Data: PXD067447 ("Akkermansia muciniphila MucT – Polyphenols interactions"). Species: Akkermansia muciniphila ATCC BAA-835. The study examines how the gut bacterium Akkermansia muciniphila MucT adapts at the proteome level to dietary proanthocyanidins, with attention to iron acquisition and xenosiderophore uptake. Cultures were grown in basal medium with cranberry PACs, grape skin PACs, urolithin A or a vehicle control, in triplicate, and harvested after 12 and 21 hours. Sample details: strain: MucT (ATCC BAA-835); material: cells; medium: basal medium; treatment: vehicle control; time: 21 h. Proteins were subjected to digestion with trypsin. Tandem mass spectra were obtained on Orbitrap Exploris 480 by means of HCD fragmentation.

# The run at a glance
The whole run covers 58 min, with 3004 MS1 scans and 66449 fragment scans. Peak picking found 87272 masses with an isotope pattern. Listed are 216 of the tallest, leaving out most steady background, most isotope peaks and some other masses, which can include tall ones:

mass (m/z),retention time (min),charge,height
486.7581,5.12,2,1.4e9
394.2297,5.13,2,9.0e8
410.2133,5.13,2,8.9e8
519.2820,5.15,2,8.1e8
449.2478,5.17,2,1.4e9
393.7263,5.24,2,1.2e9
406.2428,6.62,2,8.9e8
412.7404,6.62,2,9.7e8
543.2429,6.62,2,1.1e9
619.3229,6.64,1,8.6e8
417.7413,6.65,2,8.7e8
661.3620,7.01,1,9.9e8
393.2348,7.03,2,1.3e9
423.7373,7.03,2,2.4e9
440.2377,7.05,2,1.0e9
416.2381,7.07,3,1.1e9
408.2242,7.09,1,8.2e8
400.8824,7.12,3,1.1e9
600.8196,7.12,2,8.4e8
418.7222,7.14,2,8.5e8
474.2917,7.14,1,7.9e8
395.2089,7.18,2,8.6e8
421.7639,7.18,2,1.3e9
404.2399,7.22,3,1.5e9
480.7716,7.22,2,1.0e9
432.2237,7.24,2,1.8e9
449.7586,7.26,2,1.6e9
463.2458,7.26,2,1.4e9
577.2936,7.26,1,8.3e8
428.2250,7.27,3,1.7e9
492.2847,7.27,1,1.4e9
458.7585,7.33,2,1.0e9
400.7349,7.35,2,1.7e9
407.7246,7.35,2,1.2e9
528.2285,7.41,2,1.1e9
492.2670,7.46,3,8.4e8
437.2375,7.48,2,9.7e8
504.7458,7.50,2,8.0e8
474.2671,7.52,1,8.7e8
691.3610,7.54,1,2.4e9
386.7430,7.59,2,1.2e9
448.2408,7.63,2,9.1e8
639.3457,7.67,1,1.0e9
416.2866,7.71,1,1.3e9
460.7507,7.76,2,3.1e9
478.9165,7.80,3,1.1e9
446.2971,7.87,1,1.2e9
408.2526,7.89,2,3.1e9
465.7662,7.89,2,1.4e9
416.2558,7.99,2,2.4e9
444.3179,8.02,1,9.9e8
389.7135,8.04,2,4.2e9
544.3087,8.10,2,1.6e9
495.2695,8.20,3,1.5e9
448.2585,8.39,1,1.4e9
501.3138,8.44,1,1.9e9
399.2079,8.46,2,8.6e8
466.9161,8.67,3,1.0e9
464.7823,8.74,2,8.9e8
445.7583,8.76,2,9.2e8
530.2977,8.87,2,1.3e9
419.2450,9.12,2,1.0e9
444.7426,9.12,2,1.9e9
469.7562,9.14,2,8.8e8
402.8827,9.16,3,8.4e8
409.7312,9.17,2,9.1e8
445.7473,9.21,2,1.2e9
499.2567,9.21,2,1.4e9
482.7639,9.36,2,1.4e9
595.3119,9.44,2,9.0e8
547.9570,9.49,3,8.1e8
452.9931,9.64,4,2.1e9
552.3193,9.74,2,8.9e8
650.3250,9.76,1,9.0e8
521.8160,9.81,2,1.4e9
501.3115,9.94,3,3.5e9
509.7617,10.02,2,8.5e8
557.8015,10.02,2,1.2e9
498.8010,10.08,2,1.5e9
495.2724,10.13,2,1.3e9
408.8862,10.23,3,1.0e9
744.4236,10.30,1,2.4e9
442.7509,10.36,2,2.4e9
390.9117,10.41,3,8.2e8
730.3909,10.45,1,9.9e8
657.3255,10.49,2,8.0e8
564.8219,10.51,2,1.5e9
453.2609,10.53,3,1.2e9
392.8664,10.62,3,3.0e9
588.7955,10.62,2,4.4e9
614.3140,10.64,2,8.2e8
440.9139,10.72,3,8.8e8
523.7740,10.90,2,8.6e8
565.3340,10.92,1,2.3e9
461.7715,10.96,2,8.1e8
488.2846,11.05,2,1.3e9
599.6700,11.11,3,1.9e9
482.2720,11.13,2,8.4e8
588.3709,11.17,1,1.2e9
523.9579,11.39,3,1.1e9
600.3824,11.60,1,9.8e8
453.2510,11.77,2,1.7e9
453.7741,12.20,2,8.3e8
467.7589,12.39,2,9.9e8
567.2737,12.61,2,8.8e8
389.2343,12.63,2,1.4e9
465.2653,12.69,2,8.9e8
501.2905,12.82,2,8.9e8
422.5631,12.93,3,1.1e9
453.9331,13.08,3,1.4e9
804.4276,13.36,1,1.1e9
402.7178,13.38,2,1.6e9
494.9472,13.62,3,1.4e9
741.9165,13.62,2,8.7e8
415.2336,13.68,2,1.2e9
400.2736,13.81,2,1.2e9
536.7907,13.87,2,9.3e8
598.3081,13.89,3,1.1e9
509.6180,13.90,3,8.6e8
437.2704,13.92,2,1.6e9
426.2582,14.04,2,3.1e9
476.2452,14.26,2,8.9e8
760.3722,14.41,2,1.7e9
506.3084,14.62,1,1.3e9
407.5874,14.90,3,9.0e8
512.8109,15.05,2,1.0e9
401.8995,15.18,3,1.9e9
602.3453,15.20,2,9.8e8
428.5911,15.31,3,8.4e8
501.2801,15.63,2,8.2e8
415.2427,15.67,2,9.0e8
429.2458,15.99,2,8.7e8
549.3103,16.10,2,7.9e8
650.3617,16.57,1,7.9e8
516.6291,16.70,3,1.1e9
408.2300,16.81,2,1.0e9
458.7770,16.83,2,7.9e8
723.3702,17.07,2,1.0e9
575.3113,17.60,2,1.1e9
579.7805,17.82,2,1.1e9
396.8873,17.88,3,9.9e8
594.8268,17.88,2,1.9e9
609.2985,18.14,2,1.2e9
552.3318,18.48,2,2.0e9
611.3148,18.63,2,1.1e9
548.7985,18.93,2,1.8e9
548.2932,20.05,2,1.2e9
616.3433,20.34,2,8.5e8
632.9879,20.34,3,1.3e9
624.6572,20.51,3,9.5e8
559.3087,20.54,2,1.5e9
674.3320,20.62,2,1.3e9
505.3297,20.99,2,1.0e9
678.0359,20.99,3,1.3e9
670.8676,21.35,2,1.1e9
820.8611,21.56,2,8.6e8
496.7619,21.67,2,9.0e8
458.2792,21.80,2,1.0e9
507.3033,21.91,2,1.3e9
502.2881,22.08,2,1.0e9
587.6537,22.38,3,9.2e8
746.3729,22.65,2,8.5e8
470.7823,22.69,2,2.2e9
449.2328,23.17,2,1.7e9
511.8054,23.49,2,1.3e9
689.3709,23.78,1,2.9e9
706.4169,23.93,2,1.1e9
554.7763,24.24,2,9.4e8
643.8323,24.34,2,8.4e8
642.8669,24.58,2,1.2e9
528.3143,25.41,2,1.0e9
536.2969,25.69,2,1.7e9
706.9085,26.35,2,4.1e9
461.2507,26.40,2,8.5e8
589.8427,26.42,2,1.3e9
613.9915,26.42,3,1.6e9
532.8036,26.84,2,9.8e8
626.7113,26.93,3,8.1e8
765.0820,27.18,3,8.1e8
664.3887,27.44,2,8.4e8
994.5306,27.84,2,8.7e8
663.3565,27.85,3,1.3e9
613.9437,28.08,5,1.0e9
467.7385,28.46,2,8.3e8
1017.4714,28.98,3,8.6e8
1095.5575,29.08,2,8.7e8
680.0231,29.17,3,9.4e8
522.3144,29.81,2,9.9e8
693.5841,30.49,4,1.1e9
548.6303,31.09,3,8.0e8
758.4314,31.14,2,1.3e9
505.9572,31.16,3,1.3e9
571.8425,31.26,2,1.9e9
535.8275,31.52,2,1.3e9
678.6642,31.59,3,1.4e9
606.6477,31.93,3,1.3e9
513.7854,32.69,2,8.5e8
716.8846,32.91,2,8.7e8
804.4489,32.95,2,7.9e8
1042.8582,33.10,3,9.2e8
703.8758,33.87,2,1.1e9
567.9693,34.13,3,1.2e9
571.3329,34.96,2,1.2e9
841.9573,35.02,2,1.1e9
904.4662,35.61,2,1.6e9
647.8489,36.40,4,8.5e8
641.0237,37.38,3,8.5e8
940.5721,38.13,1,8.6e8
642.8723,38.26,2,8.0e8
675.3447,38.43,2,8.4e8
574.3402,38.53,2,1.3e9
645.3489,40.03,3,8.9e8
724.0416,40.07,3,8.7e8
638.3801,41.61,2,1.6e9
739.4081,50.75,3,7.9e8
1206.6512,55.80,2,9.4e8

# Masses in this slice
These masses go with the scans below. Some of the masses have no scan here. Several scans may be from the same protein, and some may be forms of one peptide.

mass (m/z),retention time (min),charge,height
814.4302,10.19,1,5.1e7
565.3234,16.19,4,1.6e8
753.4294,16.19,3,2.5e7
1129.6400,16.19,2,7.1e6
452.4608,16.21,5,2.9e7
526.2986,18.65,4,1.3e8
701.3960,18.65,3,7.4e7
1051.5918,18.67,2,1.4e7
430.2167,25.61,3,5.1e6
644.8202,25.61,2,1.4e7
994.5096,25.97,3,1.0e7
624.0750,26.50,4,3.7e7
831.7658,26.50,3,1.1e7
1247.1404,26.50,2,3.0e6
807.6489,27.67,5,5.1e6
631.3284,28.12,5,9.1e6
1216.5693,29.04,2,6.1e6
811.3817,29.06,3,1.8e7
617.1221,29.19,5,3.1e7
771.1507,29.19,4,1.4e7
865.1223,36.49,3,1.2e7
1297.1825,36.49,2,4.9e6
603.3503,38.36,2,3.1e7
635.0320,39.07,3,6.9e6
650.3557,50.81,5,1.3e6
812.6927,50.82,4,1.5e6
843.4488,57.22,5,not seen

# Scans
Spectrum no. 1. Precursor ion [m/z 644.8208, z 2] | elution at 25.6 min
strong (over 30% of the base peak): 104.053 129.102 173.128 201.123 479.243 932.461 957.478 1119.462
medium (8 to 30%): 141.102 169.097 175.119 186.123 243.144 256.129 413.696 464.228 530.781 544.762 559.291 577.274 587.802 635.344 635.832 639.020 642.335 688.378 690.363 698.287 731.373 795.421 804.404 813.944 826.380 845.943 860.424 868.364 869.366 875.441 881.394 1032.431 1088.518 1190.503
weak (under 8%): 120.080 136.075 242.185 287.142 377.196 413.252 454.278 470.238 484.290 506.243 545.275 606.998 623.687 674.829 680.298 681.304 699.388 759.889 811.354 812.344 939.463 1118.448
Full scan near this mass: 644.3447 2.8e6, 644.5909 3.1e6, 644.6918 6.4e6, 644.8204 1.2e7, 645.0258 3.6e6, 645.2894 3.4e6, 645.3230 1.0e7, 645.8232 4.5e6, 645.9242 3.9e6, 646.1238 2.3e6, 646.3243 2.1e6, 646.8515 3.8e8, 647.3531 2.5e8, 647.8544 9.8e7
Fragment ions:
| m/z | ion |
|---|---|
| 454.278 | y4 |
| 688.378 | y6 |
| 860.424 | y8 |
| 957.478 | y9 |
| 479.243 | y9²⁺ |
| 1088.518 | y10 |
| 544.762 | y10²⁺ |
| 201.123 | b2 |
| 242.185 | y2-H2O |
| 939.463 | y9-H2O |
| 470.238 | y9-H2O²⁺ |
| 173.128 | a2 |
| 104.053 | immonium M |
| 120.080 | immonium F |
Candidate sequences:
1. SLMPGDSFGHKL - 90%

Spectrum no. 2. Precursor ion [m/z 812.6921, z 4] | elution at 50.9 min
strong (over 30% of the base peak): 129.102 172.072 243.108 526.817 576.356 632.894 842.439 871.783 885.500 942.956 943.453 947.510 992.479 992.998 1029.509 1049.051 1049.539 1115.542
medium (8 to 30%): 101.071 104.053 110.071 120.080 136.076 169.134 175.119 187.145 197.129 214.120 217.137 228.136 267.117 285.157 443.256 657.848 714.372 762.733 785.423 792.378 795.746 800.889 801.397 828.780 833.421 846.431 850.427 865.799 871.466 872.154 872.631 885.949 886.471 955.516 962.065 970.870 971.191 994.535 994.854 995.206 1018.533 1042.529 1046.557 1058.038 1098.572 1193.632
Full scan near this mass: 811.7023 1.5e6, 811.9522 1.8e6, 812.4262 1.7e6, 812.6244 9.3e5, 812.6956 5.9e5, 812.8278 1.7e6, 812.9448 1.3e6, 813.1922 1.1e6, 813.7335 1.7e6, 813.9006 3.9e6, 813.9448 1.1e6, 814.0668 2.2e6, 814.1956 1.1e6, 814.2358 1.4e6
Fragment ions:
| m/z | ion |
|---|---|
| 175.119 | y1 |
| 714.372 | y6 |
| 785.423 | y7 |
| 842.439 | y8 |
| 955.516 | y9 |
| 1115.542 | y11 |
| 800.889 | y15²⁺ |
| 850.427 | y16²⁺ |
| 885.949 | y17²⁺ |
| 942.956 | y18²⁺ |
| 992.479 | y19²⁺ |
| 1049.051 | y20²⁺ |
| 1098.572 | y21²⁺ |
| 526.817 | b9²⁺ |
| 576.356 | b10²⁺ |
| 632.894 | b11²⁺ |
| 792.378 | y15-NH3²⁺ |
| 285.157 | internal VNA |
| 101.071 | immonium Q |
| 104.053 | immonium M |
| 110.071 | immonium H |
| 801.397 | y15²⁺ M+1 |
| 943.453 | y18²⁺ M+1 |
Candidate sequences:
1. LKKPVSWNVVLVNAVQEEVGCIGAGMITHR - 90%

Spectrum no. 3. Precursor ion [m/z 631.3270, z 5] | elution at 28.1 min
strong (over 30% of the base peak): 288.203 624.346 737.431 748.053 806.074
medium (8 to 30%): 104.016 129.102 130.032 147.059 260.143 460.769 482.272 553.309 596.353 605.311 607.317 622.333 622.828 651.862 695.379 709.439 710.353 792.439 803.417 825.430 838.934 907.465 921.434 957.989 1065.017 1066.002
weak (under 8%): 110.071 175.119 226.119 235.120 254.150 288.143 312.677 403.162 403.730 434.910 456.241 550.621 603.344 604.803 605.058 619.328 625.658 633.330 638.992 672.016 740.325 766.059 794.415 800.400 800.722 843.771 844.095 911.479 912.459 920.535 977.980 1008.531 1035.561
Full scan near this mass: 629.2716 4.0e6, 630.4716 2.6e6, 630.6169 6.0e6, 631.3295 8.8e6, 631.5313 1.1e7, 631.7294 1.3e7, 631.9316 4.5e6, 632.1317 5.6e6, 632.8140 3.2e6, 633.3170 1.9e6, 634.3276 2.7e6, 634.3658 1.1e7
Fragment ions:
| m/z | ion |
|---|---|
| 175.119 | y1 |
| 288.203 | y2 |
| 607.317 | y5 |
| 792.439 | y7 |
| 920.535 | y8 |
| 460.769 | y8²⁺ |
| 1035.561 | y9 |
| 651.862 | y12²⁺ |
| 434.910 | y12³⁺ |
| 695.379 | y13²⁺ |
| 803.417 | y15²⁺ |
| 838.934 | y16²⁺ |
| 907.465 | y17²⁺ |
| 605.311 | y17³⁺ |
| 957.989 | y18²⁺ |
| 638.992 | y18³⁺ |
| 672.016 | y19³⁺ |
| 710.353 | y20³⁺ |
| 748.053 | y21³⁺ |
| 806.074 | y22³⁺ |
| 843.771 | y23³⁺ |
| 482.272 | b4 |
| 553.309 | b5 |
| 624.346 | b6 |
| 312.677 | b6²⁺ |
| 737.431 | b7 |
| 911.479 | b8 |
| 456.241 | b8²⁺ |
| 794.415 | y15-H2O²⁺ |
| 596.353 | a6 |
| 709.439 | a7 |
| 403.162 | internal C(pam)ID |
| 110.071 | immonium H |
Candidate sequences:
1. LRPDAAIC(pam)IDVTHATDSPGLDKGKFGDIR - 90%

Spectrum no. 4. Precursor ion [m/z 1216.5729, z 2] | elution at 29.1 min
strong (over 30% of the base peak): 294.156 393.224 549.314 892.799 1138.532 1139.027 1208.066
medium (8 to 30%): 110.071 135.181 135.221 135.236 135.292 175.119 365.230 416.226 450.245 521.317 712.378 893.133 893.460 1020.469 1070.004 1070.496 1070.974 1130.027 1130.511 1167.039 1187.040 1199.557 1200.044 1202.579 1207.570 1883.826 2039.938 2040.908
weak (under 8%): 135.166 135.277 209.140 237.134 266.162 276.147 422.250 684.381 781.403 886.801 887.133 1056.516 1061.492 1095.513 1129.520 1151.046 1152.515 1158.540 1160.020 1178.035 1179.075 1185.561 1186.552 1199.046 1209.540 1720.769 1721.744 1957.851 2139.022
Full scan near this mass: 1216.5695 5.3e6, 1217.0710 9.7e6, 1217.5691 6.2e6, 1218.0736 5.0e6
Fragment ions:
| m/z | ion |
|---|---|
| 175.119 | y1 |
| 1720.769 | y15 |
| 1883.826 | y16 |
| 2039.938 | y18 |
| 1020.469 | y18²⁺ |
| 2139.022 | y19 |
| 1070.004 | y19²⁺ |
| 1138.532 | y20²⁺ |
| 1167.039 | y21²⁺ |
| 294.156 | b3 |
| 393.224 | b4 |
| 450.245 | b5 |
| 549.314 | b6 |
| 712.378 | b7 |
| 1129.520 | b21²⁺ |
| 1061.492 | y19-NH3²⁺ |
| 1130.027 | y20-NH3²⁺ |
| 1158.540 | y21-NH3²⁺ |
| 276.147 | b3-H2O |
| 266.162 | a3 |
| 365.230 | a4 |
| 422.250 | a5 |
| 521.317 | a6 |
| 684.381 | a7 |
| 1207.570 | parent-H2O²⁺ |
| 1208.066 | parent-NH3²⁺ |
| 209.140 | internal HV-CO |
| 237.134 | internal HV |
| 110.071 | immonium H |
| 1139.027 | y20²⁺ M+1 |
Candidate sequences:
1. VGHVGVYCD(-h2o)GPMLM(ox)NENKLVCR - 15%
2. VGHVGVYCD(-h2o)GPM(ox)LMNENKLVCR - 10%
3. VGHVGVYCDGPM(ox)LMNE(-h2o)NKLVCR - 10%

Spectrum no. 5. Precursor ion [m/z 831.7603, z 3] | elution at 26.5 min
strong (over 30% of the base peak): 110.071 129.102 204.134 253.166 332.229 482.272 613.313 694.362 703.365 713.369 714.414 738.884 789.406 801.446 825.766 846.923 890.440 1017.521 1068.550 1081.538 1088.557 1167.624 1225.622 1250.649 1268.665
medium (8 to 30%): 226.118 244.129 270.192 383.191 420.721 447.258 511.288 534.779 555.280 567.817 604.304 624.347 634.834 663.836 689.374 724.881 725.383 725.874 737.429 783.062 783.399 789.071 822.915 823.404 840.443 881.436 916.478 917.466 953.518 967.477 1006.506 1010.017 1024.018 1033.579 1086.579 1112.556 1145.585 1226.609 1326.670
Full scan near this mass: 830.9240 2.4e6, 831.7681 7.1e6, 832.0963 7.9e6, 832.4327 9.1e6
Against scan 3, the neutral mass is about 659.34 Da lighter. Shared peaks include scan 3's b4, b6 and b7.
Fragment ions:
| m/z | ion |
|---|---|
| 204.134 | y2 |
| 332.229 | y3 |
| 447.258 | y4 |
| 714.414 | y7 |
| 801.446 | y8 |
| 916.478 | y9 |
| 1017.521 | y10 |
| 1088.557 | y11 |
| 1225.622 | y12 |
| 613.313 | y12²⁺ |
| 1326.670 | y13 |
| 663.836 | y13²⁺ |
| 713.369 | y14²⁺ |
| 1006.506 | y20²⁺ |
| 1112.556 | y22²⁺ |
| 270.192 | b2 |
| 482.272 | b4 |
| 624.347 | b6 |
| 737.429 | b7 |
| 840.443 | b8 |
| 420.721 | b8²⁺ |
| 953.518 | b9 |
| 1068.550 | b10 |
| 534.779 | b10²⁺ |
| 1167.624 | b11 |
| 1268.665 | b12 |
| 634.834 | b12²⁺ |
| 703.365 | b13²⁺ |
| 738.884 | b14²⁺ |
| 789.406 | b15²⁺ |
| 846.923 | b16²⁺ |
| 890.440 | b17²⁺ |
| 967.477 | b19²⁺ |
| 1024.018 | b20²⁺ |
| 1081.538 | b21²⁺ |
| 1145.585 | b22²⁺ |
| 129.102 | y1-H2O |
| 604.304 | y12-H2O²⁺ |
| 253.166 | b2-NH3 |
| 823.404 | b8-NH3 |
| 1250.649 | b12-H2O |
| 694.362 | b13-H2O²⁺ |
| 881.436 | b17-H2O²⁺ |
| 825.766 | parent-H2O³⁺ |
| 244.129 | internal DK |
| 383.191 | internal PGLD |
| 511.288 | internal PGLDK |
| 110.071 | immonium H |
Candidate sequences:
1. LRPDAAICIDVTHATDSPGLDKGK - 90%

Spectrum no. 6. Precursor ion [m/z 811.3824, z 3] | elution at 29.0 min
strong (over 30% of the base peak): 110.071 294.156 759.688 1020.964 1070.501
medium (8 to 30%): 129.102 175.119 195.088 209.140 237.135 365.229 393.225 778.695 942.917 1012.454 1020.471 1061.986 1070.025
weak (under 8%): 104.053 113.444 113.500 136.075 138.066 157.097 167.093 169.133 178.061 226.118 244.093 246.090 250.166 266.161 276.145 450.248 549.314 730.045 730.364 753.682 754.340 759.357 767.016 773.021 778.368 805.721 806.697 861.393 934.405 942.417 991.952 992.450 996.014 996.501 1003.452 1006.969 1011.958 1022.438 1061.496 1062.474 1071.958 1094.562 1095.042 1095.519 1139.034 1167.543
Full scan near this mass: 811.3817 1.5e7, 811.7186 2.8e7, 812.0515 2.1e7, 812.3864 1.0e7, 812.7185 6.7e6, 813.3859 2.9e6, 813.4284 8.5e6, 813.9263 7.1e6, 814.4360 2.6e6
Fragment ions:
| m/z | ion |
|---|---|
| 175.119 | y1 |
| 942.417 | y16²⁺ |
| 991.952 | y17²⁺ |
| 1020.471 | y18²⁺ |
| 759.357 | y20³⁺ |
| 157.097 | b2 |
| 294.156 | b3 |
| 393.225 | b4 |
| 450.248 | b5 |
| 549.314 | b6 |
| 1011.958 | y18-NH3²⁺ |
| 276.145 | b3-H2O |
| 129.102 | a2 |
| 266.161 | a3 |
| 365.229 | a4 |
| 104.053 | immonium M |
| 110.071 | immonium H |
| 136.075 | immonium Y |
| 1012.454 | y18-NH3²⁺ M+1 |
Candidate sequences:
1. VGHVGVYCD(-h2o)GPMLM(ox)NENKLVCR - 20%
2. VGHVGVYCD(-h2o)GPM(ox)LMNENKLVCR - 10%
3. VGHVGVYCDGPM(ox)LMNE(-h2o)NKLVCR - 10%

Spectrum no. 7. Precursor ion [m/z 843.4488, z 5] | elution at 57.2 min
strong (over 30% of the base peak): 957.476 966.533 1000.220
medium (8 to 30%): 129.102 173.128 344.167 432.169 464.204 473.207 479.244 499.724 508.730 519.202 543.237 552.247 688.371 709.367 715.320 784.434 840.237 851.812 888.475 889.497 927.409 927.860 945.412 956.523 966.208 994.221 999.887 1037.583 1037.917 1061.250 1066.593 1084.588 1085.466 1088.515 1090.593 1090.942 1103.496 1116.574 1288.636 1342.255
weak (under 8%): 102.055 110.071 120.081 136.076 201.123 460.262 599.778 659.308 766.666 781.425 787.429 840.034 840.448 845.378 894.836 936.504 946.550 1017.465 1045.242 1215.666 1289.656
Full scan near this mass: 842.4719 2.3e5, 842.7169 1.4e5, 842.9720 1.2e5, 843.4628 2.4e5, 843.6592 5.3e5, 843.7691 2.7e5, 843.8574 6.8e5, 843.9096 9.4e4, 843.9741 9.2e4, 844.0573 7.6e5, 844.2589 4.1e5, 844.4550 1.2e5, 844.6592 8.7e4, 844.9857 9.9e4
Compared with scan 1, this peptide measures about 2924.58 Da heavier. Recurring here: scan 1's y6, y9, y9²⁺ and y10.
Fragment ions:
| m/z | ion |
|---|---|
| 201.123 | y5³⁺ |
| 688.371 | y6 |
| 957.476 | y9 |
| 479.244 | y9²⁺ |
| 1088.515 | y10 |
| 1288.636 | y12 |
| 851.812 | y23³⁺ |
| 894.836 | y24³⁺ |
| 927.860 | y25³⁺ |
| 966.208 | y26³⁺ |
| 999.887 | y27³⁺ |
| 1037.583 | y28³⁺ |
| 1066.593 | y29³⁺ |
| 432.169 | b3 |
| 519.202 | b4 |
| 715.320 | b6 |
| 945.412 | b8 |
| 473.207 | b8²⁺ |
| 508.730 | b9²⁺ |
| 1103.496 | b10 |
| 552.247 | b10²⁺ |
| 659.308 | b12²⁺ |
| 927.409 | b8-H2O |
| 464.204 | b8-H2O²⁺ |
| 499.724 | b9-H2O²⁺ |
| 1085.466 | b10-H2O |
| 543.237 | b10-H2O²⁺ |
| 599.778 | b11-H2O²⁺ |
| 840.034 | parent-NH3⁵⁺ |
| 460.262 | internal KSLM |
| 102.055 | immonium E |
| 110.071 | immonium H |
| 120.081 | immonium F |
| 136.076 | immonium Y |
| 840.237 | parent-NH3⁵⁺ M+1 |
| 1037.917 | y28³⁺ M+1 |
Candidate sequences:
1. YMHSPVETASLTDVENTIKLLLELVKSLMPGDSFGHKL - 90%

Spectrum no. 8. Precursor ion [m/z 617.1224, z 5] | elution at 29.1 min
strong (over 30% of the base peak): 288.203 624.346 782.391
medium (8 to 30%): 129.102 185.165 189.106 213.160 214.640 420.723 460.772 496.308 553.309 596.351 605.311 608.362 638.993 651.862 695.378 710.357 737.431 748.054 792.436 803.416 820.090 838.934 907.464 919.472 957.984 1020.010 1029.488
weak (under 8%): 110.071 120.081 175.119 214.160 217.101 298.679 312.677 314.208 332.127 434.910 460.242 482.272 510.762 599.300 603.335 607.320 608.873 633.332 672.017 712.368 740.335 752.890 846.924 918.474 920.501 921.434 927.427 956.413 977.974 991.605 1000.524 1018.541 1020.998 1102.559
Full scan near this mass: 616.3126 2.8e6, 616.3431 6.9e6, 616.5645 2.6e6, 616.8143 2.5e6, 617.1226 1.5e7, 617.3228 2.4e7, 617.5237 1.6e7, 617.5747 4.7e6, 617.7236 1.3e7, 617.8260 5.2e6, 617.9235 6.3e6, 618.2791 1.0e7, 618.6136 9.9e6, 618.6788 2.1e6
Against scan 3, the neutral mass is about 71.02 Da lighter. The peaks in common include scan 3's y16²⁺, y17²⁺, y17³⁺, y18²⁺, y18³⁺, y19³⁺, y20³⁺ and y21³⁺. Moved by the same mass, divided by the ion's charge: that scan's b8²⁺ to 420.723, y22³⁺ to 782.391, y23³⁺ to 820.090.
Fragment ions:
| m/z | ion |
|---|---|
| 175.119 | y1 |
| 288.203 | y2 |
| 607.320 | y5 |
| 792.436 | y7 |
| 460.772 | y8²⁺ |
| 603.335 | y11²⁺ |
| 651.862 | y12²⁺ |
| 434.910 | y12³⁺ |
| 695.378 | y13²⁺ |
| 752.890 | y14²⁺ |
| 803.416 | y15²⁺ |
| 838.934 | y16²⁺ |
| 907.464 | y17²⁺ |
| 605.311 | y17³⁺ |
| 957.984 | y18²⁺ |
| 638.993 | y18³⁺ |
| 672.017 | y19³⁺ |
| 710.357 | y20³⁺ |
| 748.054 | y21³⁺ |
| 782.391 | y22³⁺ |
| 820.090 | y23³⁺ |
| 482.272 | b4 |
| 553.309 | b5 |
| 624.346 | b6 |
| 312.677 | b6²⁺ |
| 737.431 | b7 |
| 420.723 | b8²⁺ |
| 846.924 | b16²⁺ |
| 1018.541 | y9-NH3 |
| 596.351 | a6 |
| 189.106 | internal IC-CO |
| 217.101 | internal IC |
| 332.127 | internal CID |
| 110.071 | immonium H |
| 120.081 | immonium F |
Candidate sequences:
1. LRPDAAICIDVTHATDSPGLDKGKFGDIR - 99%

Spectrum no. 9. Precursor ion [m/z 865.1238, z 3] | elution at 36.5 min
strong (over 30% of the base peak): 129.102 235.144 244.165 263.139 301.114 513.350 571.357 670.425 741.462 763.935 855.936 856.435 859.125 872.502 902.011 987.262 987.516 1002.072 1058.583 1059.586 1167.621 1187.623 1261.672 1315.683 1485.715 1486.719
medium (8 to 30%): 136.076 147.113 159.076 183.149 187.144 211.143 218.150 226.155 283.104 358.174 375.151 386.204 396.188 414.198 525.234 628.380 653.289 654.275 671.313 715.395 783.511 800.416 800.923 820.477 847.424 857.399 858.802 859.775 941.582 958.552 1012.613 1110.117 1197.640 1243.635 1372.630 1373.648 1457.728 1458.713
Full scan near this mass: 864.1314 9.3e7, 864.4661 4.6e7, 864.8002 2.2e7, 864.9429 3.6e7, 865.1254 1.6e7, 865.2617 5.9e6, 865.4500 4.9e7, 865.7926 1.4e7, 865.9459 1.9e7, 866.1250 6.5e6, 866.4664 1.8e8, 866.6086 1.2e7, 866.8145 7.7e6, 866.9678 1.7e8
Fragment ions:
| m/z | ion |
|---|---|
| 571.357 | y5 |
| 670.425 | y6 |
| 783.511 | y7 |
| 941.582 | y9 |
| 1012.613 | y10 |
| 763.935 | y15²⁺ |
| 820.477 | y16²⁺ |
| 902.011 | y17²⁺ |
| 958.552 | y18²⁺ |
| 1002.072 | y19²⁺ |
| 1059.586 | y20²⁺ |
| 1110.117 | y21²⁺ |
| 1167.621 | y22²⁺ |
| 159.076 | b2 |
| 375.151 | b4 |
| 859.125 | parent-H2O³⁺ |
| 136.076 | immonium Y |
Candidate sequences:
1. TGTDTDSIYISRDGVASALVSVPLR - 99%
Likely interfering peptide: EGNLQEWMIDRIPK, charge 2, m/z 864.94; its peaks: y1 147.113, y2 244.165, b3 301.114, b4 414.198, y4 513.350, y5 628.380, y6 741.462, y7 872.502, y8 1058.583, y9 1187.623, y10 1315.683, b11 1372.630, b12 1485.715

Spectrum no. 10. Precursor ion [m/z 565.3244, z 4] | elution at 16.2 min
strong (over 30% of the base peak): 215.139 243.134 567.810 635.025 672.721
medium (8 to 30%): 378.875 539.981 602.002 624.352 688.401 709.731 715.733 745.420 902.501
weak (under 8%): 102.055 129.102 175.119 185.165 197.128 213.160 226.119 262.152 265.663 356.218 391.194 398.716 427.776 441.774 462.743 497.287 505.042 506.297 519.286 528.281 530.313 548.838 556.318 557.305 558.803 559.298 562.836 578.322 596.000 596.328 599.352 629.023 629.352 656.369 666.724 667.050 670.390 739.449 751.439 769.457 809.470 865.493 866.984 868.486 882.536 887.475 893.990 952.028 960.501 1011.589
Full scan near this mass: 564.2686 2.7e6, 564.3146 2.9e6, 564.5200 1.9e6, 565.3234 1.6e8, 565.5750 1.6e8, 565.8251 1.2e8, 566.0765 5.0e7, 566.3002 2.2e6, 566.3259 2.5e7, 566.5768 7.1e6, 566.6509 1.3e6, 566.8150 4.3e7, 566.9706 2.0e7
Fragment ions:
| m/z | ion |
|---|---|
| 175.119 | y1 |
| 530.313 | y5 |
| 265.663 | y5²⁺ |
| 398.716 | y7²⁺ |
| 462.743 | y8²⁺ |
| 519.286 | y9²⁺ |
| 567.810 | y10²⁺ |
| 378.875 | y10³⁺ |
| 624.352 | y11²⁺ |
| 688.401 | y12²⁺ |
| 745.420 | y13²⁺ |
| 497.287 | y13³⁺ |
| 809.470 | y14²⁺ |
| 539.981 | y14³⁺ |
| 866.984 | y15²⁺ |
| 578.322 | y15³⁺ |
| 902.501 | y16²⁺ |
| 602.002 | y16³⁺ |
| 952.028 | y17²⁺ |
| 635.025 | y17³⁺ |
| 672.721 | y18³⁺ |
| 715.733 | y19³⁺ |
| 243.134 | b2 |
| 356.218 | b3 |
| 1011.589 | b9 |
| 506.297 | b9²⁺ |
| 562.836 | b10²⁺ |
| 558.803 | y10-H2O²⁺ |
| 559.298 | y10-NH3²⁺ |
| 893.990 | y16-NH3²⁺ |
| 751.439 | b7-H2O |
| 215.139 | a2 |
| 185.165 | internal IV-CO |
| 213.160 | internal IV |
| 102.055 | immonium E |
Candidate sequences:
1. LEIVADKNKIPLQHEAAGRR - 99%

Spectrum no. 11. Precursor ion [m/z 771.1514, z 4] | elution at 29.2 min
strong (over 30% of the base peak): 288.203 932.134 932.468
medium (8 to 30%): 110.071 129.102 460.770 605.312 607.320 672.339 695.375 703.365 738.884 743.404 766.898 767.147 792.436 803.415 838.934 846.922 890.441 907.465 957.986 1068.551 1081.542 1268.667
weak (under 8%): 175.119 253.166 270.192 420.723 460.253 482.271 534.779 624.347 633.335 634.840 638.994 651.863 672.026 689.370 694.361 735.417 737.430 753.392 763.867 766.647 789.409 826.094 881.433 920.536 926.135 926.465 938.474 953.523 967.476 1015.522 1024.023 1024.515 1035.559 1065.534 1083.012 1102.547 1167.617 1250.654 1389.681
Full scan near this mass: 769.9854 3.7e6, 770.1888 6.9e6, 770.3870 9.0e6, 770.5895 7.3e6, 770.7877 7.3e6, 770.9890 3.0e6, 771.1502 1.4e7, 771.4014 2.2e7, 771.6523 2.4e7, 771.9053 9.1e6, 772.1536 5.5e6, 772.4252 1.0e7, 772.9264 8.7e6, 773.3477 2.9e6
Same neutral mass as scan 8, at another charge and at about the same time. The peaks in common include scan 8's y12²⁺, y13²⁺, y15²⁺, y16²⁺, y17²⁺, y17³⁺, y18²⁺ and y18³⁺.
Fragment ions:
| m/z | ion |
|---|---|
| 175.119 | y1 |
| 288.203 | y2 |
| 460.253 | y4 |
| 607.320 | y5 |
| 735.417 | y6 |
| 792.436 | y7 |
| 920.536 | y8 |
| 460.770 | y8²⁺ |
| 1035.559 | y9 |
| 651.863 | y12²⁺ |
| 695.375 | y13²⁺ |
| 803.415 | y15²⁺ |
| 838.934 | y16²⁺ |
| 907.465 | y17²⁺ |
| 605.312 | y17³⁺ |
| 957.986 | y18²⁺ |
| 638.994 | y18³⁺ |
| 270.192 | b2 |
| 482.271 | b4 |
| 624.347 | b6 |
| 737.430 | b7 |
| 420.723 | b8²⁺ |
| 953.523 | b9 |
| 1068.551 | b10 |
| 534.779 | b10²⁺ |
| 1167.617 | b11 |
| 1268.667 | b12 |
| 634.840 | b12²⁺ |
| 703.365 | b13²⁺ |
| 738.884 | b14²⁺ |
| 789.409 | b15²⁺ |
| 846.922 | b16²⁺ |
| 890.441 | b17²⁺ |
| 967.476 | b19²⁺ |
| 1024.023 | b20²⁺ |
| 932.134 | b27³⁺ |
| 253.166 | b2-NH3 |
| 1250.654 | b12-H2O |
| 694.361 | b13-H2O²⁺ |
| 881.433 | b17-H2O²⁺ |
| 766.647 | parent-H2O⁴⁺ |
| 766.898 | parent-NH3⁴⁺ |
| 110.071 | immonium H |
| 767.147 | parent-NH3⁴⁺ M+1 |
| 932.468 | b27³⁺ M+1 |
Candidate sequences:
1. LRPDAAICIDVTHATDSPGLDKGKFGDIR - 99%

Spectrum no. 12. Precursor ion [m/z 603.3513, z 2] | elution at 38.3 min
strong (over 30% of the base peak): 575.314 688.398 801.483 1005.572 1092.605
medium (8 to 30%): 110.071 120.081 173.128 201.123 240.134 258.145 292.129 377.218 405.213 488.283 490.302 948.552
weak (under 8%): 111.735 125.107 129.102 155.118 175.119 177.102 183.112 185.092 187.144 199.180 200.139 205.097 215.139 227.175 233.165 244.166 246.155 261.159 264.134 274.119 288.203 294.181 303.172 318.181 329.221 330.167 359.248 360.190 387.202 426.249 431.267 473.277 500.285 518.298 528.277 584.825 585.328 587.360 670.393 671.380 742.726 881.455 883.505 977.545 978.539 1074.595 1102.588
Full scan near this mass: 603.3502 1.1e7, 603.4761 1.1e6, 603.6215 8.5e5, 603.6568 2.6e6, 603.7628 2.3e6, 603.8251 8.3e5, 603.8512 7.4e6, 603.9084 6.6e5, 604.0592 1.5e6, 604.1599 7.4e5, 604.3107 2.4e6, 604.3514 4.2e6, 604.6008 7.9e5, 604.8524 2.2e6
Fragment ions:
| m/z | ion |
|---|---|
| 175.119 | y1 |
| 246.155 | y2 |
| 488.283 | y4 |
| 575.314 | y5 |
| 688.398 | y6 |
| 801.483 | y7 |
| 948.552 | y8 |
| 1005.572 | y9 |
| 1092.605 | y10 |
| 201.123 | b2 |
| 258.145 | b3 |
| 405.213 | b4 |
| 518.298 | b5 |
| 670.393 | y6-H2O |
| 1074.595 | y10-H2O |
| 183.112 | b2-H2O |
| 240.134 | b3-H2O |
| 387.202 | b4-H2O |
| 500.285 | b5-H2O |
| 173.128 | a2 |
| 377.218 | a4 |
| 490.302 | a5 |
| 177.102 | internal GF-CO |
| 199.180 | internal IL-CO |
| 205.097 | internal GF |
| 227.175 | internal IL |
| 233.165 | internal FI-CO |
| 261.159 | internal FI |
| 274.119 | internal SGF-H2O |
| 292.129 | internal SGF |
| 318.181 | internal GFI |
| 330.167 | internal LSE |
| 431.267 | internal GFIL |
| 120.081 | immonium F |
Candidate sequences:
1. LSGFILSEIAR - 99%

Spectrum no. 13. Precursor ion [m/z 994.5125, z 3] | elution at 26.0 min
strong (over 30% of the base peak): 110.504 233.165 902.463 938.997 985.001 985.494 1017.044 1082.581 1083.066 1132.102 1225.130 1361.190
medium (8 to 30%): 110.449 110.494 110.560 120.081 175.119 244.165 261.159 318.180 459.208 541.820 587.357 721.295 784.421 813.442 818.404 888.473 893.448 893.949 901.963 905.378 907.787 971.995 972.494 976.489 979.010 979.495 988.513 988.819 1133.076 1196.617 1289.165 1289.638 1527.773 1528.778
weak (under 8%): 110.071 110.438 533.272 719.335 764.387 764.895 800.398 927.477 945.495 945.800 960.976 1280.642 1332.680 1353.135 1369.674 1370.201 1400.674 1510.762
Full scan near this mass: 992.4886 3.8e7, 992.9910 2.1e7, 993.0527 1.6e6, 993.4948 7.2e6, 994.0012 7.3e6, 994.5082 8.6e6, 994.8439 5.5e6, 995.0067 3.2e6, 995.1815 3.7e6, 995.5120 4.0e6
Fragment ions:
| m/z | ion |
|---|---|
| 244.165 | y2 |
| 784.421 | y7 |
| 888.473 | y16²⁺ |
| 938.997 | y17²⁺ |
| 1017.044 | y19²⁺ |
| 1132.102 | y21²⁺ |
| 1196.617 | y22²⁺ |
| 1225.130 | y23²⁺ |
| 1289.165 | y24²⁺ |
| 1332.680 | y25²⁺ |
| 1361.190 | y26²⁺ |
| 907.787 | y26³⁺ |
| 261.159 | b2 |
| 318.180 | b3 |
| 533.272 | b5 |
| 719.335 | b7 |
| 818.404 | b8 |
| 1369.674 | b26²⁺ |
| 1280.642 | y24-NH3²⁺ |
| 800.398 | b8-H2O |
| 233.165 | a2 |
| 110.071 | immonium H |
| 120.081 | immonium F |
Candidate sequences:
1. FLGSQGEVMGVTGNTAIHLREPGEKEPK - 90%

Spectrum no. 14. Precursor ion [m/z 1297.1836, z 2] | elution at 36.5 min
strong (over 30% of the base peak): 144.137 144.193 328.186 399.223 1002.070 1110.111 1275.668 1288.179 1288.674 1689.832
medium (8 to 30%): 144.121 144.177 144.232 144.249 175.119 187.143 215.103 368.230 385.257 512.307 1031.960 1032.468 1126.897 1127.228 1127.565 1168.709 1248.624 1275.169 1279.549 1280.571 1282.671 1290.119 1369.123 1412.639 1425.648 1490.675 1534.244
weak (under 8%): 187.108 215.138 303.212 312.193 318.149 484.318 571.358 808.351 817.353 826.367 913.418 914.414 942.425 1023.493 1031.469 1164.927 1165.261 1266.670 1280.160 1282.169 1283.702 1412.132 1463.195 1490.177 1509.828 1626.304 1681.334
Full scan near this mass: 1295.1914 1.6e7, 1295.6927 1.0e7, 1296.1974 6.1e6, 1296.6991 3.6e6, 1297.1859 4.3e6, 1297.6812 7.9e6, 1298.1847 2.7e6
Same neutral mass as scan 9, at another charge and at about the same time. Recurring here: that scan's y5, y19²⁺ and y21²⁺.
Fragment ions:
| m/z | ion |
|---|---|
| 175.119 | y1 |
| 385.257 | y3 |
| 571.358 | y5 |
| 1168.709 | y12 |
| 1002.070 | y19²⁺ |
| 1110.111 | y21²⁺ |
| 1425.648 | b13 |
| 368.230 | y3-NH3 |
| 1509.828 | y15-NH3 |
| 1288.179 | parent-H2O²⁺ |
| 1288.674 | parent-NH3²⁺ |
Candidate sequences:
1. TGTDTDSIYISRDGVASALVSVPLR - 90%

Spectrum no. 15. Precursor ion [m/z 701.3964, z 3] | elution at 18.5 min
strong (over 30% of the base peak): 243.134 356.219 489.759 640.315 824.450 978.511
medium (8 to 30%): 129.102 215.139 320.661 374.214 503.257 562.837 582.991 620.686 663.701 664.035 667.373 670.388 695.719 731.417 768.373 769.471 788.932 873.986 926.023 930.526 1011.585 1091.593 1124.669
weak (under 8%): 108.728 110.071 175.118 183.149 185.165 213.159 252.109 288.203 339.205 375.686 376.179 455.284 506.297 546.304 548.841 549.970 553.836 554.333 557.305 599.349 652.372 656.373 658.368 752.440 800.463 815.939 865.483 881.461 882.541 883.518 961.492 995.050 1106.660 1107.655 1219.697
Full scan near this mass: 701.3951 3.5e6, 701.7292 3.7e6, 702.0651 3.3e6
Compared with scan 10, this peptide measures about 156.10 Da lighter. Shared peaks include that scan's b2, b3, b9, b9²⁺, b10²⁺ and y1. Moved by the same mass, divided by the ion's charge: that scan's y5 to 374.214 (y4 here), y7²⁺ to 320.661 (y6²⁺ here), y10²⁺ to 489.759 (y9²⁺ here), y11²⁺ to 546.304 (y10²⁺ here), y13²⁺ to 667.373 (y12²⁺ here).
Fragment ions:
| m/z | ion |
|---|---|
| 175.118 | y1 |
| 374.214 | y4 |
| 503.257 | y5 |
| 640.315 | y6 |
| 320.661 | y6²⁺ |
| 768.373 | y7 |
| 881.461 | y8 |
| 978.511 | y9 |
| 489.759 | y9²⁺ |
| 1091.593 | y10 |
| 546.304 | y10²⁺ |
| 1219.697 | y11 |
| 667.373 | y12²⁺ |
| 731.417 | y13²⁺ |
| 788.932 | y14²⁺ |
| 824.450 | y15²⁺ |
| 873.986 | y16²⁺ |
| 582.991 | y16³⁺ |
| 930.526 | y17²⁺ |
| 620.686 | y17³⁺ |
| 995.050 | y18²⁺ |
| 663.701 | y18³⁺ |
| 243.134 | b2 |
| 356.219 | b3 |
| 455.284 | b4 |
| 1011.585 | b9 |
| 506.297 | b9²⁺ |
| 1124.669 | b10 |
| 562.837 | b10²⁺ |
| 800.463 | b14²⁺ |
| 375.686 | y7-H2O²⁺ |
| 376.179 | y7-NH3²⁺ |
| 961.492 | y9-NH3 |
| 658.368 | y12-H2O²⁺ |
| 815.939 | y15-NH3²⁺ |
| 865.483 | b8-H2O |
| 1106.660 | b10-H2O |
| 553.836 | b10-H2O²⁺ |
| 215.139 | a2 |
| 695.719 | parent-NH3³⁺ |
| 185.165 | internal IV-CO |
| 213.159 | internal IV |
| 339.205 | internal PLQ |
| 110.071 | immonium H |
| 664.035 | y18³⁺ M+1 |
| 1107.655 | b10-H2O M+1 |
Candidate sequences:
1. LEIVADKNKIPLQHEAAGR - 99%

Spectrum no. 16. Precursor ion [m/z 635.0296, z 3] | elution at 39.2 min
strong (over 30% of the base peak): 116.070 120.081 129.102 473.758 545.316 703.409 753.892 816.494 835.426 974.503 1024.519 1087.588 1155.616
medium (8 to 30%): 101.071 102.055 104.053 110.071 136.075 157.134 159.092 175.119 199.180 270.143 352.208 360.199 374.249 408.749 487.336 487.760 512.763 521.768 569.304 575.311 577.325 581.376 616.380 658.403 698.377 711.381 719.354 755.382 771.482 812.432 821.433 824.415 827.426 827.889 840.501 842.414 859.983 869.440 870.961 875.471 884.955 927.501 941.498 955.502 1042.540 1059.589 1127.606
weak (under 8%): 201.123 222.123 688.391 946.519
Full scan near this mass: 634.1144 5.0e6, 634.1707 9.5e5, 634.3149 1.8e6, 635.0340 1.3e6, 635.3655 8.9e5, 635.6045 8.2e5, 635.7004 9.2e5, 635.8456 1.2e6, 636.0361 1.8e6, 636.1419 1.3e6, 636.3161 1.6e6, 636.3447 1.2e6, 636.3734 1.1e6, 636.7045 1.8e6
Fragment ions:
| m/z | ion |
|---|---|
| 374.249 | y3 |
| 487.336 | y4 |
| 616.380 | y5 |
| 703.409 | y6 |
| 352.208 | y6²⁺ |
| 816.494 | y7 |
| 408.749 | y7²⁺ |
| 859.983 | y15²⁺ |
| 827.426 | b8 |
| 974.503 | b9 |
| 487.760 | b9²⁺ |
| 1087.588 | b10 |
| 129.102 | y1-H2O |
| 157.134 | a2 |
| 1059.589 | a10 |
| 102.055 | immonium E |
| 120.081 | immonium F |
Candidate sequences:
1. ALDNRLSGFILSEIARK - 99%

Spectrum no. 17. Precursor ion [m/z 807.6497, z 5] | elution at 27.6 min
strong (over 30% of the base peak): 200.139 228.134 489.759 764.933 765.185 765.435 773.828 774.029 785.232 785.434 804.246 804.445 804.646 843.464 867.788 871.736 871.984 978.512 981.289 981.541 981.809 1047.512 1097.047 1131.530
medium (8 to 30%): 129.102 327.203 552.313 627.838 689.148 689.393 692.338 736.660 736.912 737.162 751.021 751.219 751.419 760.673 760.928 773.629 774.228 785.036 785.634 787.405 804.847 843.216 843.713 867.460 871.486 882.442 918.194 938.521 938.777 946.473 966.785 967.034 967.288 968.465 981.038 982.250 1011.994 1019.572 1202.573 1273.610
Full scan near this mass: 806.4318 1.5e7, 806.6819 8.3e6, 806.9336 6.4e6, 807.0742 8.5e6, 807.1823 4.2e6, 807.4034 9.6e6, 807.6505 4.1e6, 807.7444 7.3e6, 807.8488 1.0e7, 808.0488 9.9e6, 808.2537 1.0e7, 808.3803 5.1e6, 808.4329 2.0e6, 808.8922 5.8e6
Fragment ions:
| m/z | ion |
|---|---|
| 978.512 | y9 |
| 489.759 | y9²⁺ |
| 918.194 | y25³⁺ |
| 773.629 | y37⁵⁺ |
| 785.036 | y38⁵⁺ |
| 228.134 | b3 |
| 552.313 | b7 |
| 967.034 | b20²⁺ |
| 1019.572 | b30³⁺ |
| 200.139 | a3 |
| 804.246 | parent-NH3⁵⁺ |
| 773.828 | y37⁵⁺ M+1 |
| 774.029 | y37⁵⁺ M+2 |
| 774.228 | y37⁵⁺ M+3 |
| 785.232 | y38⁵⁺ M+1 |
| 785.434 | y38⁵⁺ M+2 |
| 785.634 | y38⁵⁺ M+3 |
| 804.445 | parent-NH3⁵⁺ M+1 |
| 804.646 | parent-NH3⁵⁺ M+2 |
| 804.847 | parent-NH3⁵⁺ M+3 |
Candidate sequences:
1. LGGGPAVIHGTANHPNLVARLEIVADKNKIPLQHEAAGR - 60%

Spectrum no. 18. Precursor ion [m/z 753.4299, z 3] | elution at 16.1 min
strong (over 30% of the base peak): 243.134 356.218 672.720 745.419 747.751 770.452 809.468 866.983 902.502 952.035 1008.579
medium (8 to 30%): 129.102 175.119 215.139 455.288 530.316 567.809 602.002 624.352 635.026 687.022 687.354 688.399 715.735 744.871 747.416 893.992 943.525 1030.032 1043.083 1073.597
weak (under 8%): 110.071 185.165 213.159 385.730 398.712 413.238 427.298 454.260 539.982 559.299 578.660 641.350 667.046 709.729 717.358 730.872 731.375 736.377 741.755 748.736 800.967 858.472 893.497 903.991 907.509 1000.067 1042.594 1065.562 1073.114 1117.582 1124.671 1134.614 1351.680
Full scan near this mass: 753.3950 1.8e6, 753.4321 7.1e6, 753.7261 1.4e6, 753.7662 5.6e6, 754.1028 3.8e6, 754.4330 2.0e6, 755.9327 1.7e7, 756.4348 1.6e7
Same neutral mass as scan 10, in a different charge state and at about the same time. Recurring here: that scan's y13²⁺, y14²⁺, y15²⁺, y16²⁺, y17²⁺, y17³⁺, y18³⁺ and y19³⁺.
Fragment ions:
| m/z | ion |
|---|---|
| 175.119 | y1 |
| 530.316 | y5 |
| 398.712 | y7²⁺ |
| 1134.614 | y10 |
| 567.809 | y10²⁺ |
| 624.352 | y11²⁺ |
| 688.399 | y12²⁺ |
| 745.419 | y13²⁺ |
| 809.468 | y14²⁺ |
| 866.983 | y15²⁺ |
| 902.502 | y16²⁺ |
| 952.035 | y17²⁺ |
| 635.026 | y17³⁺ |
| 1008.579 | y18²⁺ |
| 672.720 | y18³⁺ |
| 715.735 | y19³⁺ |
| 243.134 | b2 |
| 356.218 | b3 |
| 455.288 | b4 |
| 641.350 | b6 |
| 1124.671 | b10 |
| 1117.582 | y10-NH3 |
| 559.299 | y10-NH3²⁺ |
| 858.472 | y15-NH3²⁺ |
| 893.497 | y16-H2O²⁺ |
| 893.992 | y16-NH3²⁺ |
| 943.525 | y17-NH3²⁺ |
| 1000.067 | y18-NH3²⁺ |
| 215.139 | a2 |
| 747.751 | parent-NH3³⁺ |
| 185.165 | internal IV-CO |
| 213.159 | internal IV |
| 413.238 | internal EIVA |
| 110.071 | immonium H |
Candidate sequences:
1. LEIVADKNKIPLQHEAAGRR - 99%

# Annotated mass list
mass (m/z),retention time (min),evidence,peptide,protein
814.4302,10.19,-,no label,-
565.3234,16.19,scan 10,LEIVADKNKIPLQHEAAGRR,Peptidase M42 family protein (B2UP05)
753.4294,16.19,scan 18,LEIVADKNKIPLQHEAAGRR,Peptidase M42 family protein (B2UP05)
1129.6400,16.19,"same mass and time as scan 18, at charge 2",LEIVADKNKIPLQHEAAGRR,Peptidase M42 family protein (B2UP05)
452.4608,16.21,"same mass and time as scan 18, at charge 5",LEIVADKNKIPLQHEAAGRR,Peptidase M42 family protein (B2UP05)
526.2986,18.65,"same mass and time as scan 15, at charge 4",LEIVADKNKIPLQHEAAGR,Peptidase M42 family protein (B2UP05)
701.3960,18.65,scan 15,LEIVADKNKIPLQHEAAGR,Peptidase M42 family protein (B2UP05)
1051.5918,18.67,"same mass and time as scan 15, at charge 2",LEIVADKNKIPLQHEAAGR,Peptidase M42 family protein (B2UP05)
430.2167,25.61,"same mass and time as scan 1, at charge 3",SLMPGDSFGHKL,Peptidase M42 family protein (B2UP05)
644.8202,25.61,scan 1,SLMPGDSFGHKL,Peptidase M42 family protein (B2UP05)
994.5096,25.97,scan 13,FLGSQGEVMGVTGNTAIHLREPGEKEPK,Peptidase M42 family protein (B2UP05)
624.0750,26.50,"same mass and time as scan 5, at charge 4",LRPDAAICIDVTHATDSPGLDKGK,Peptidase M42 family protein (B2UP05)
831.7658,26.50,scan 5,LRPDAAICIDVTHATDSPGLDKGK,Peptidase M42 family protein (B2UP05)
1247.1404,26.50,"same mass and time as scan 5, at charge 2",LRPDAAICIDVTHATDSPGLDKGK,Peptidase M42 family protein (B2UP05)
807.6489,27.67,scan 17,LGGGPAVIHGTANHPNLVARLEIVADKNKIPLQHEAAGR (uncertain),"Peptidase M42 family protein (B2UP05), if the peptide is right"
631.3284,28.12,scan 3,LRPDAAIC(pam)IDVTHATDSPGLDKGKFGDIR,Peptidase M42 family protein (B2UP05)
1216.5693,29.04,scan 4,VGHVGVYCD(-h2o)GPMLM(ox)NENKLVCR (only a guess),"Peptidase M42 family protein (B2UP05), if the peptide is right"
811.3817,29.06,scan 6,VGHVGVYCD(-h2o)GPMLM(ox)NENKLVCR (only a guess),"Peptidase M42 family protein (B2UP05), if the peptide is right"
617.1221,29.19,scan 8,LRPDAAICIDVTHATDSPGLDKGKFGDIR,Peptidase M42 family protein (B2UP05)
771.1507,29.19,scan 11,LRPDAAICIDVTHATDSPGLDKGKFGDIR,Peptidase M42 family protein (B2UP05)
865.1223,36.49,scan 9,TGTDTDSIYISRDGVASALVSVPLR,Peptidase M42 family protein (B2UP05)
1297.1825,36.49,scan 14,TGTDTDSIYISRDGVASALVSVPLR,Peptidase M42 family protein (B2UP05)
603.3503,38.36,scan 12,LSGFILSEIAR,Peptidase M42 family protein (B2UP05)
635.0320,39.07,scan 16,ALDNRLSGFILSEIARK,Peptidase M42 family protein (B2UP05)
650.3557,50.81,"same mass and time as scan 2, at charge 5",LKKPVSWNVVLVNAVQEEVGCIGAGMITHR,Peptidase M42 family protein (B2UP05)
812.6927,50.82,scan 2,LKKPVSWNVVLVNAVQEEVGCIGAGMITHR,Peptidase M42 family protein (B2UP05)
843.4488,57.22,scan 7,YMHSPVETASLTDVENTIKLLLELVKSLMPGDSFGHKL,Peptidase M42 family protein (B2UP05)

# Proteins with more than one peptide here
- Scans 1, 2, 3, 5, 7, 8, 9, 10, 11, 12, 13, 14, 15, 16 and 18: 11 peptides of Peptidase M42 family protein (Amuc_0537, B2UP05). These scans cover residues 106-133, 178-194, 198-256 and 277-359 of its 359 residues. Scans 4, 6 and 17 may belong here too.